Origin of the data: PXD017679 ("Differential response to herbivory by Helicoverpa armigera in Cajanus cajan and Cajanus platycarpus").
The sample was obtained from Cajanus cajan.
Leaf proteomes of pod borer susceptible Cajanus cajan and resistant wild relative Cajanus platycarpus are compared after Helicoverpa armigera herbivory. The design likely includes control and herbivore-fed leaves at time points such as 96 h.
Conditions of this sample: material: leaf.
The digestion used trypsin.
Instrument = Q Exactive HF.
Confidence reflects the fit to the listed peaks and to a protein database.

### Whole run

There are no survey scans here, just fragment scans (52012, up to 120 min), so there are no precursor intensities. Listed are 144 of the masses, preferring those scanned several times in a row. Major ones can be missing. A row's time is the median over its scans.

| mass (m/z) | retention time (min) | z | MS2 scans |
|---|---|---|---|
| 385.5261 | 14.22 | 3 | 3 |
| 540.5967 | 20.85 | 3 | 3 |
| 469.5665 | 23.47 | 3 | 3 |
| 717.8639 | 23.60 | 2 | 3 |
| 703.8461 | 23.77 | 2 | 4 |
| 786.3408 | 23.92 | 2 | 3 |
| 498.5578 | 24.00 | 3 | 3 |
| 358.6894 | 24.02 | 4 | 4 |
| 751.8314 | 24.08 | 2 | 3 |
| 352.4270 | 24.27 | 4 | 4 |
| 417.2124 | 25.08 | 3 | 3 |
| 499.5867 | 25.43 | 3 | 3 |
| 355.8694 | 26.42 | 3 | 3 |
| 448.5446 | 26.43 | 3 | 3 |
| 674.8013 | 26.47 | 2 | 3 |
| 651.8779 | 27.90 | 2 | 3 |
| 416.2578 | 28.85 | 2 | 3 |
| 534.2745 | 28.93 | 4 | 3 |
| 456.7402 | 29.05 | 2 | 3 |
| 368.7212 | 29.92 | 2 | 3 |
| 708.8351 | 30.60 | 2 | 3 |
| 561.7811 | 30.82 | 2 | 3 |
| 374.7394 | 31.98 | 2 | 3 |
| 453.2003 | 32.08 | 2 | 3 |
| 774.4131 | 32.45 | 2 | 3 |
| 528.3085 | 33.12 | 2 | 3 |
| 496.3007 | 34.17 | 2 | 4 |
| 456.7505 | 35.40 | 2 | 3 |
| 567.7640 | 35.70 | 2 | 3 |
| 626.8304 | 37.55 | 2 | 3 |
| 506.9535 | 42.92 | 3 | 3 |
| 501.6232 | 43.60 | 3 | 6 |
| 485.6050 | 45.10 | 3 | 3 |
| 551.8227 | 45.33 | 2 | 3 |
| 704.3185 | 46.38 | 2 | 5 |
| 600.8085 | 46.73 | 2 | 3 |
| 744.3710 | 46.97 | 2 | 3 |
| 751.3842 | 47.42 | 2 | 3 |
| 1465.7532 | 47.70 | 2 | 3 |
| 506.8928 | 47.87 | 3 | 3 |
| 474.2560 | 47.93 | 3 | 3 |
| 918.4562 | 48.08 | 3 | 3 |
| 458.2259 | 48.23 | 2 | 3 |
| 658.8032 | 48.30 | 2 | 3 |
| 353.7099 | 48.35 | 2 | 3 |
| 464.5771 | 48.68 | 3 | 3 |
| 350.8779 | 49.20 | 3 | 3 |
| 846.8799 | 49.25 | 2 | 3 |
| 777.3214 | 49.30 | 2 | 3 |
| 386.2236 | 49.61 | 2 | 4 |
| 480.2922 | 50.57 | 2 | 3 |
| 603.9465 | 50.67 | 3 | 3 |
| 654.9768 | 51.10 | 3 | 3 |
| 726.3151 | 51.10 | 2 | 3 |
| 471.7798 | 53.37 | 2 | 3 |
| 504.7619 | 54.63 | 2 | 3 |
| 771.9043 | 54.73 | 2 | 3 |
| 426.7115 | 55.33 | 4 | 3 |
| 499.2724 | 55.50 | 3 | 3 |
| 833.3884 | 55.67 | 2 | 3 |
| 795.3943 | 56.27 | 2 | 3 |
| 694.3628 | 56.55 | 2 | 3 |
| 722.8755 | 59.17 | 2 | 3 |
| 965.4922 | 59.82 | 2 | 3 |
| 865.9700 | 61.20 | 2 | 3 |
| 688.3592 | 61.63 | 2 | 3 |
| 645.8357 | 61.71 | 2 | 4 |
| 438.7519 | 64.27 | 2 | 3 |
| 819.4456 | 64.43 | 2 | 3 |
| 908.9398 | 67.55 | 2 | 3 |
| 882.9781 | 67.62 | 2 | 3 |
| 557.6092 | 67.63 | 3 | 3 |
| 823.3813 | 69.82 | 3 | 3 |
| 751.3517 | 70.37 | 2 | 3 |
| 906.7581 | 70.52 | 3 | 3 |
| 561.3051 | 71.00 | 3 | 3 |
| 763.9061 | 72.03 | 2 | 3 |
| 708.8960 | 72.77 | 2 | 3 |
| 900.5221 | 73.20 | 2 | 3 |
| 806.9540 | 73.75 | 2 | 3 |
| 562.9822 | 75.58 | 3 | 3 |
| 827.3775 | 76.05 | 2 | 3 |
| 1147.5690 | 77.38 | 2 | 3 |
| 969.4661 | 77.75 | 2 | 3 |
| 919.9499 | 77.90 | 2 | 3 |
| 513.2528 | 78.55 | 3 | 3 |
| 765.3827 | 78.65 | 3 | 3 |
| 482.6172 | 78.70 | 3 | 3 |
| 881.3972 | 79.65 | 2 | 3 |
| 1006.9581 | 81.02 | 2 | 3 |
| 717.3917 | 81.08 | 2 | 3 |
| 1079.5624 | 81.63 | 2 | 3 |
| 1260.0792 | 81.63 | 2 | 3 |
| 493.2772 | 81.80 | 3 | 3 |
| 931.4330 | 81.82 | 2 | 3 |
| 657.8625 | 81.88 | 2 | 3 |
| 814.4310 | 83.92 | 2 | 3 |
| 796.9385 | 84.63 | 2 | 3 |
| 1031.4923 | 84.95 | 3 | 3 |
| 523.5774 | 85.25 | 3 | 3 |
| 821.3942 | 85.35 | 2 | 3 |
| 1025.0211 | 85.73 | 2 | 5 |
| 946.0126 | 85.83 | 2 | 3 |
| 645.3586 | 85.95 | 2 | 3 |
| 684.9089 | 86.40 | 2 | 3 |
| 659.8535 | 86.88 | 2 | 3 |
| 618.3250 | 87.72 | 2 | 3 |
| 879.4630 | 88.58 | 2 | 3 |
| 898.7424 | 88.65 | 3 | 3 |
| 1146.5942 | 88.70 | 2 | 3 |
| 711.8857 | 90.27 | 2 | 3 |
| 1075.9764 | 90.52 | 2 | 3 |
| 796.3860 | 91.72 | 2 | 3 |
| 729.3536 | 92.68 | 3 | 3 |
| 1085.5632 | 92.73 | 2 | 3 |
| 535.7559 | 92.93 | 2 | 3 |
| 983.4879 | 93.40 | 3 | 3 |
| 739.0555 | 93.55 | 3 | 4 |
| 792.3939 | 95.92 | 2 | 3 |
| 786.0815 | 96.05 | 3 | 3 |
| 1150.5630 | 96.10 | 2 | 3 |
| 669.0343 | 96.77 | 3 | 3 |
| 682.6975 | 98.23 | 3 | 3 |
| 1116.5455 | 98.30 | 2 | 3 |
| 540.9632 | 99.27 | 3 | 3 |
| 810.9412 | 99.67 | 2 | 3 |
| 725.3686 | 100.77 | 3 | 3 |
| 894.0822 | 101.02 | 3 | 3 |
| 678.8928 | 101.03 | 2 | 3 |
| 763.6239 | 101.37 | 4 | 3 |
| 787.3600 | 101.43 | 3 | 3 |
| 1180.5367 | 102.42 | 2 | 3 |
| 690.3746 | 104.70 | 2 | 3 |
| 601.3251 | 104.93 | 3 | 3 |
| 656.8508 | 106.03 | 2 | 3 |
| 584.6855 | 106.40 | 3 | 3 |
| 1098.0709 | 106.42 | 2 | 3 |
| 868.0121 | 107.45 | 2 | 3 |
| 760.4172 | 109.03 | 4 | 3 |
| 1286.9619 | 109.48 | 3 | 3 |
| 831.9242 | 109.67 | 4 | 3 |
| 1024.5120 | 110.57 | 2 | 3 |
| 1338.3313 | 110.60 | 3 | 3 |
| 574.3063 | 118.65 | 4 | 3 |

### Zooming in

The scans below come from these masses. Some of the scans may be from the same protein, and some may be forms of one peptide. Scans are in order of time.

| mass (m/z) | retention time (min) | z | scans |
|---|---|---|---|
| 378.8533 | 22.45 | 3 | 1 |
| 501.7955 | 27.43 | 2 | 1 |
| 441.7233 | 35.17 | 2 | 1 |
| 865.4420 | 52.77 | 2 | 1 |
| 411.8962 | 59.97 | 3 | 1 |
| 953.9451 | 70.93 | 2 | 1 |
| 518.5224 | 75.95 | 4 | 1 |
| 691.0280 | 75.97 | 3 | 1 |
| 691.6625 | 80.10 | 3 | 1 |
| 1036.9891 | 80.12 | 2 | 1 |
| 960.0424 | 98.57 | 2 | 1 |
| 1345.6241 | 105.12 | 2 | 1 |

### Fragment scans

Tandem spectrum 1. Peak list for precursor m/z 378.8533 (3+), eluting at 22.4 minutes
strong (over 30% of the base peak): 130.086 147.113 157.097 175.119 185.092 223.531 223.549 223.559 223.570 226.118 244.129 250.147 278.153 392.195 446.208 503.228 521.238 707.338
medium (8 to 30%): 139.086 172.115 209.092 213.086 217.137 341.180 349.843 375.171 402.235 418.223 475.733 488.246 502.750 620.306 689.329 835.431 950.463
Annotated peaks: 147.113 [y1 +K]; 278.153 [y2 +M]; 392.195 [y3 +N]; 521.238 [y4 +E]; 620.306 [y5 +V]; 707.338 [y6 +S]; 835.431 [y7 +K]; 418.223 [y7^2]; 950.463 [y8 +D]; 475.733 [y8^2]; 349.843 [y9^3 +P]; 185.092 [b2 +SP]; 130.086 [y1-17]; 375.171 [y3-17]; 503.228 [y4-18]; 689.329 [y6-18]; 157.097 [a2]; 213.086 [int PD]; 244.129 [int DK]; 341.180 [int PDK]
Call: SPDKSVENMK
Chance of being right: 99%

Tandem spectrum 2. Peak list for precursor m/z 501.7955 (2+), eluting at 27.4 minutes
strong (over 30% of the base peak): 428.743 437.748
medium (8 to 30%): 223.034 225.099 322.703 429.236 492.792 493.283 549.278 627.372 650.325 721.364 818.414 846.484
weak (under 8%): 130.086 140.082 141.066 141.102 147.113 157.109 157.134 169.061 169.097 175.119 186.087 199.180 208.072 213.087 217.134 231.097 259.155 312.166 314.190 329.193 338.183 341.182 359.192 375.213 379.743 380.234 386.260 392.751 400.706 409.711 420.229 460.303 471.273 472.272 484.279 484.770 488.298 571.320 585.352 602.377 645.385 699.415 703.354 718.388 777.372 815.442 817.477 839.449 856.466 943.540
Annotated peaks: 147.113 [y1 +K]; 359.192 [y3 +PD]; 699.415 [y6 +AIR]; 846.484 [y7 +F]; 375.213 [b3 +RFA]; 488.298 [b4 +I]; 322.703 [b5^2 +R]; 428.743 [b7^2 +PD]; 130.086 [y1-17]; 341.182 [y3-18]; 471.273 [b4-17]; 627.372 [b5-17]; 314.190 [b5-17^2]; 839.449 [b7-17]; 420.229 [b7-17^2]; 460.303 [a4]; 492.792 [precursor-18^2]; 493.283 [precursor-17^2]
Call: RFAIRPDK
Chance of being right: 99%
Likely interfering peptide: ANPATGYPGR (2+, m/z 502.25): 175.119 [y1]; 186.087 [b2]; 329.193 [y3]; 549.278 [y5]; 650.325 [y6]; 721.364 [y7]; 818.414 [y8]

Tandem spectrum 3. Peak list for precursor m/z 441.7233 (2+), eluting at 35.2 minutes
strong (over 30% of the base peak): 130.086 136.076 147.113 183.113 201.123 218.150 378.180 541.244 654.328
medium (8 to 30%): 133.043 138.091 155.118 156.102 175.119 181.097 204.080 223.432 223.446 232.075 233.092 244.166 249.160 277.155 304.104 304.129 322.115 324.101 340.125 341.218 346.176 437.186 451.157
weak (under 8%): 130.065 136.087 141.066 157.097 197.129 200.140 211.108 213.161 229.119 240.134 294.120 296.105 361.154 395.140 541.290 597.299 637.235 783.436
Annotated peaks: 147.113 [y1 +K]; 218.150 [y2 +A]; 378.180 [y3 +C[+57.0215]]; 541.244 [y4 +Y]; 654.328 [y5 +L]; 229.119 [b2 +EV]; 130.086 [y1-17]; 200.140 [y2-18]; 361.154 [y3-17]; 211.108 [b2-18]; 201.123 [a2]; 204.080 [int C[+57.0215]A-28]; 213.161 [int VL]; 232.075 [int C[+57.0215]A]; 249.160 [int LY-28]; 277.155 [int LY]; 296.105 [int YC[+57.0215]-28]; 324.101 [int YC[+57.0215]]; 395.140 [int YC[+57.0215]A]; 437.186 [int LYC[+57.0215]]; 133.043 [C(cam) immonium]; 136.076 [Y immonium]
Call: EVLYC[+57.0215]AK
Chance of being right: 99%

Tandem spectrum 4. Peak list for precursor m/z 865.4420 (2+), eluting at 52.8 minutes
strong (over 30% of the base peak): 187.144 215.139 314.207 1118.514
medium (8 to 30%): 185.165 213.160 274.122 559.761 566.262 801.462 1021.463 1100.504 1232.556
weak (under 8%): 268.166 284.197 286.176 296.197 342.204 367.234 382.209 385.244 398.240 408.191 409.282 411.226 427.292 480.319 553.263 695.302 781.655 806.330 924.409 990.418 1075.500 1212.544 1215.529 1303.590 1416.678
Annotated peaks: 408.191 [y3 +TC[+57.0215]K]; 566.262 [y5 +GT]; 695.302 [y6 +E]; 924.409 [y8 +TQ]; 1021.463 [y9 +P]; 1118.514 [y10 +P]; 559.761 [y10^2]; 1232.556 [y11 +N]; 1303.590 [y12 +A]; 1416.678 [y13 +L]; 215.139 [b2 +TI]; 314.207 [b3 +V]; 427.292 [b4 +L]; 806.330 [y7-17]; 1100.504 [y10-18]; 1215.529 [y11-17]; 296.197 [b3-18]; 409.282 [b4-18]; 480.319 [b5-18]; 187.144 [a2]; 185.165 [int IV-28]; 213.160 [int IV]; 284.197 [int VLA]; 398.240 [int VLAN]; 553.263 [int PPTQE]
Call: TIVLANPPTQEGTTC[+57.0215]K
Chance of being right: 99%

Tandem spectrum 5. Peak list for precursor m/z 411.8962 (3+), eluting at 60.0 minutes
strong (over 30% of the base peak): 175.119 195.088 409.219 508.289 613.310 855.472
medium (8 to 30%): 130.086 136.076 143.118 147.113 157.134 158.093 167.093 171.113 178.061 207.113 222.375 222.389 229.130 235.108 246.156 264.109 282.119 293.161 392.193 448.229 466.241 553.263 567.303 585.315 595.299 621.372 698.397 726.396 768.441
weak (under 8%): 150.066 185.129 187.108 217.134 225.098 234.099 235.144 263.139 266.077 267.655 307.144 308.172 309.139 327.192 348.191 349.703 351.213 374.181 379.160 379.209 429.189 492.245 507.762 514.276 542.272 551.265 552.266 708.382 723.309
Annotated peaks: 175.119 [y1 +R]; 246.156 [y2 +A]; 409.219 [y3 +Y]; 508.289 [y4 +V]; 621.372 [y5 +I]; 768.441 [y6 +F]; 855.472 [y7 +S]; 185.129 [b2 +AL]; 379.209 [b4 +GH]; 466.241 [b5 +S]; 613.310 [b6 +F]; 726.396 [b7 +I]; 158.093 [y1-17]; 229.130 [y2-17]; 392.193 [y3-17]; 448.229 [b5-18]; 595.299 [b6-18]; 708.382 [b7-18]; 157.134 [a2]; 351.213 [a4]; 585.315 [a6]; 698.397 [a7]; 143.118 [int LG-28]; 167.093 [int GH-28]; 171.113 [int LG]; 195.088 [int GH]; 207.113 [int SF-28]; 225.098 [int HS]; 235.108 [int SF]; 235.144 [int VY-28]; 263.139 [int VY]; 264.109 [int GHS-18]; 282.119 [int GHS]; 308.172 [int LGH]; 348.191 [int SFI]; 429.189 [int GHSF]; 136.076 [Y immonium]
Call: ALGHSFIVYAR
Chance of being right: 99%

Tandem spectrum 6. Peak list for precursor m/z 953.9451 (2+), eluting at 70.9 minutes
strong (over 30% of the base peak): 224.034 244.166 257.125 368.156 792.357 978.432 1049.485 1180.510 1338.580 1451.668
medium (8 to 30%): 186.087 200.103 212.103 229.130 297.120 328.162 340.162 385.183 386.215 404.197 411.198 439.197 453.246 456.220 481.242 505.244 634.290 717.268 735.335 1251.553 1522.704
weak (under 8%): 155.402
Annotated peaks: 244.166 [y2 +PK]; 404.197 [y3 +C[+57.0215]]; 505.244 [y4 +T]; 634.290 [y5 +E]; 735.335 [y6 +T]; 792.357 [y7 +G]; 978.432 [y8 +W]; 1180.510 [y10 +MA]; 1251.553 [y11 +A]; 1338.580 [y12 +S]; 1451.668 [y13 +I]; 1522.704 [y14 +A]; 186.087 [b3 +AGG]; 257.125 [b4 +A]; 385.183 [b5 +Q]; 456.220 [b6 +A]; 368.156 [b5-17]; 439.197 [b6-17]; 229.130 [a4]; 200.103 [int AQ]; 328.162 [int GAQA]
Call: AGGAQAISAMAWGTETC[+57.0215]PK
Chance of being right: 99%

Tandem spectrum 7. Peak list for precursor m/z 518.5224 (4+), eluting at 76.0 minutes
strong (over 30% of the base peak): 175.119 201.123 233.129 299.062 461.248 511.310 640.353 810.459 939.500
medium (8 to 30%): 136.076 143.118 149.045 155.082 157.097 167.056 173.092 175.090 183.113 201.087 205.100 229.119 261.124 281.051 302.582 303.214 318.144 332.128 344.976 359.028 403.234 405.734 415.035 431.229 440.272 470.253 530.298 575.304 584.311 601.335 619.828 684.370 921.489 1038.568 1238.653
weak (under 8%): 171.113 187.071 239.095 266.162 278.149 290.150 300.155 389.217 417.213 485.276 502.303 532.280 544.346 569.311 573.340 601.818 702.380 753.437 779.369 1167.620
Annotated peaks: 175.119 [y1 +R]; 303.214 [y2 +K]; 440.272 [y3 +H]; 511.310 [y4 +A]; 640.353 [y5 +E]; 753.437 [y6 +L]; 810.459 [y7 +G]; 405.734 [y7^2]; 939.500 [y8 +E]; 470.253 [y8^2]; 1038.568 [y9 +V]; 1167.620 [y10 +E]; 584.311 [y10^2]; 1238.653 [y11 +A]; 619.828 [y11^2]; 171.113 [b2 +LG]; 431.229 [b4 +PY]; 530.298 [b5 +V]; 601.335 [b6 +A]; 702.380 [b7 +T]; 921.489 [y8-18]; 461.248 [y8-18^2]; 575.304 [y10-18^2]; 684.370 [b7-18]; 143.118 [a2]; 403.234 [a4]; 502.303 [a5]; 573.340 [a6]; 155.082 [int GP]; 173.092 [int AT]; 187.071 [int EG]; 201.087 [int AE]; 201.123 [int EV-28]; 229.119 [int EV]; 233.129 [int PY-28]; 261.124 [int PY]; 266.162 [int HK]; 300.155 [int AEV]; 318.144 [int GPY]; 332.128 [int MAE]; 417.213 [int GPYV]; 532.280 [int PYVAT]; 136.076 [Y immonium]
Call: LGPYVATMAEVEGLEAHKR
Chance of being right: 99%

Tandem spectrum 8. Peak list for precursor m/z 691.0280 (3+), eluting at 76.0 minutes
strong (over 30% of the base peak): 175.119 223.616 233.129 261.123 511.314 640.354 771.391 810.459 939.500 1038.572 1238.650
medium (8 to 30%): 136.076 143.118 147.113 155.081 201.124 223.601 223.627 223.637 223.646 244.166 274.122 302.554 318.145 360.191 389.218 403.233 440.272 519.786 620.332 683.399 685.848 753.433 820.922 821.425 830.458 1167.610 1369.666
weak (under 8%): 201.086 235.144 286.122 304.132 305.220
Same neutral mass as scan 7, at another charge and at about the same time. Recurring here: that scan's y4, y5, y6, y7, y8, y9, y10 and y11.
Annotated peaks: 175.119 [y1 +R]; 440.272 [y3 +HK]; 511.314 [y4 +A]; 640.354 [y5 +E]; 753.433 [y6 +L]; 810.459 [y7 +G]; 939.500 [y8 +E]; 1038.572 [y9 +V]; 519.786 [y9^2]; 1167.610 [y10 +E]; 1238.650 [y11 +A]; 771.391 [y14^2 +ATM]; 820.922 [y15^2 +V]; 143.118 [a2]; 155.081 [int GP]; 201.086 [int AE]; 233.129 [int PY-28]; 261.123 [int PY]; 286.122 [int ATM-18]; 304.132 [int ATM]; 318.145 [int GPY]; 360.191 [int PYV]; 136.076 [Y immonium]
Call: LGPYVATMAEVEGLEAHKR
Chance of being right: 99%

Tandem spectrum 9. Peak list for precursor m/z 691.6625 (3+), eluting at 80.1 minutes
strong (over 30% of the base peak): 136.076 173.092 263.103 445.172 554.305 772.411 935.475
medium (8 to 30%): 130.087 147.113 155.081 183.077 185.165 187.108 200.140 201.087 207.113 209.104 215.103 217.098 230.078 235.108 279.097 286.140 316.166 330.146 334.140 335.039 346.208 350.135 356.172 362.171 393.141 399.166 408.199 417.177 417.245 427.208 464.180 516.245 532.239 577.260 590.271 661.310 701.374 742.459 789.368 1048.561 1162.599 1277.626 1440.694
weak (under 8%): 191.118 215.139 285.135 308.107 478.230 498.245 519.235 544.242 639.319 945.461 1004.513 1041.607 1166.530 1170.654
Annotated peaks: 147.113 [y1 +K]; 346.208 [y3 +AQ]; 417.245 [y4 +A]; 554.305 [y5 +H]; 701.374 [y6 +F]; 772.411 [y7 +A]; 935.475 [y8 +Y]; 1048.561 [y9 +I]; 1162.599 [y10 +N]; 1277.626 [y11 +D]; 639.319 [y11^2]; 1440.694 [y12 +Y]; 201.087 [b2 +EA]; 130.087 [y1-17]; 183.077 [b2-18]; 330.146 [b3-18]; 445.172 [b4-18]; 544.242 [b5-18]; 173.092 [a2]; 187.108 [int DV-28]; 207.113 [int AY-28]; 209.104 [int HA]; 215.103 [int DV]; 230.078 [int DN]; 235.108 [int AY]; 263.103 [int FD]; 279.097 [int YD]; 285.135 [int FH]; 286.140 [int DVA]; 334.140 [int AFD]; 350.135 [int AYD]; 356.172 [int AFH]; 362.171 [int FDV]; 393.141 [int YDN]; 408.199 [int HAAQ]; 427.208 [int AFHA]; 464.180 [int AYDN]; 519.235 [int YAFH]; 136.076 [Y immonium]
Call: EAFDVAYDNIYAFHAAQK
Chance of being right: 99%

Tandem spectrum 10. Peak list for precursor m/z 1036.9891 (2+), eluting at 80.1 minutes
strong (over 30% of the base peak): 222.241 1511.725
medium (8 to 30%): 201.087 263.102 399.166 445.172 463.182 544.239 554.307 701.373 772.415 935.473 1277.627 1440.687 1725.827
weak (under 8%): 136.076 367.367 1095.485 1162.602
Same neutral mass as scan 9, at another charge and at about the same time. Shared peaks include that scan's b2, y5, y6, y7, y8, y10, y11 and y12.
Annotated peaks: 554.307 [y5]; 701.373 [y6 +F]; 772.415 [y7 +A]; 935.473 [y8 +Y]; 1162.602 [y10 +NI]; 1277.627 [y11 +D]; 1440.687 [y12 +Y]; 1511.725 [y13 +A]; 1725.827 [y15 +DV]; 201.087 [b2 +EA]; 463.182 [b4 +FD]; 445.172 [b4-18]; 544.239 [b5-18]; 263.102 [int FD]; 136.076 [Y immonium]
Call: EAFDVAYDNIYAFHAAQK
Chance of being right: 99%

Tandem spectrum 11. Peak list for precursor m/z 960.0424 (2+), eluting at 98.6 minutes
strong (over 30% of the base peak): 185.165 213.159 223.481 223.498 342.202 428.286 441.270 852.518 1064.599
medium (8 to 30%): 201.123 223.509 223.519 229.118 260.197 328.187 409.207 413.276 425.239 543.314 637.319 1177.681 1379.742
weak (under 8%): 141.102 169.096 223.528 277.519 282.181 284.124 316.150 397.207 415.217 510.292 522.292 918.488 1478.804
Annotated peaks: no ion series assigned
Call: not identified

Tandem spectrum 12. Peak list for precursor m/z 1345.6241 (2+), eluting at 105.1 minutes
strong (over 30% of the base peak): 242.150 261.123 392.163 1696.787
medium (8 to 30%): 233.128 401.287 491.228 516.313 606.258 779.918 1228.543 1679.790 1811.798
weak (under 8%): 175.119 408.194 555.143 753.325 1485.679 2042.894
Annotated peaks: 175.119 [y1 +R]; 401.287 [y3 +II]; 516.313 [y4 +D]; 1228.543 [y10]; 1485.679 [y13 +TGV]; 1696.787 [y15 +PN]; 1811.798 [y16 +D]; 242.150 [b2 +LQ]; 2042.894 [b18-17]; 233.128 [int PY-28]; 261.123 [int PY]; 392.163 [int PYM]; 408.194 [int FPY]; 491.228 [int PYMV]; 606.258 [int PYMVD]
Call: LQFPYMVDPNTGVSMYESDDIIR
Chance of being right: 90%

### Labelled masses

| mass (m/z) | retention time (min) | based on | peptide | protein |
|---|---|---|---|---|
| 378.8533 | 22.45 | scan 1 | SPDKSVENMK | Histidinol dehydrogenase, chloroplastic (A0A151SB56) |
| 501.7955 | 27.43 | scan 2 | RFAIRPDK | GST N-terminal domain-containing protein (A0A151RRY2) |
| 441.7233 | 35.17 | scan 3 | EVLYC[+57.0215]AK | Histidinol dehydrogenase, chloroplastic (A0A151SB56) |
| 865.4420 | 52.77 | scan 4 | TIVLANPPTQEGTTC[+57.0215]K | Histidinol dehydrogenase, chloroplastic (A0A151SB56) |
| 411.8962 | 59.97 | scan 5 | ALGHSFIVYAR | Histidinol dehydrogenase, chloroplastic (A0A151SB56) |
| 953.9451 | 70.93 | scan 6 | AGGAQAISAMAWGTETC[+57.0215]PK | Histidinol dehydrogenase, chloroplastic (A0A151SB56) |
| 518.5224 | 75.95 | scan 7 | LGPYVATMAEVEGLEAHKR | Histidinol dehydrogenase, chloroplastic (A0A151SB56) |
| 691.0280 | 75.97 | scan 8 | LGPYVATMAEVEGLEAHKR | Histidinol dehydrogenase, chloroplastic (A0A151SB56) |
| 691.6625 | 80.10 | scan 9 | EAFDVAYDNIYAFHAAQK | Histidinol dehydrogenase, chloroplastic (A0A151SB56) |
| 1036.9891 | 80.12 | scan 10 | EAFDVAYDNIYAFHAAQK | Histidinol dehydrogenase, chloroplastic (A0A151SB56) |
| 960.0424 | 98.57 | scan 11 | unknown | - |
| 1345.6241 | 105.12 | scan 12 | LQFPYMVDPNTGVSMYESDDIIR | GST N-terminal domain-containing protein (A0A151RRY2) |

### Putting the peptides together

- Scans 1, 3, 4, 5, 6, 7, 8, 9 and 10: 7 peptides of Histidinol dehydrogenase, chloroplastic (KK1_026090, A0A151SB56). These scans cover residues 117-144, 187-209, 219-237, 337-347 and 439-457 of its 473 residues.
- Scans 2 and 12: 2 peptides of GST N-terminal domain-containing protein (KK1_033212, A0A151RRY2). These scans cover residues 66-73 and 183-205 of its 331 residues.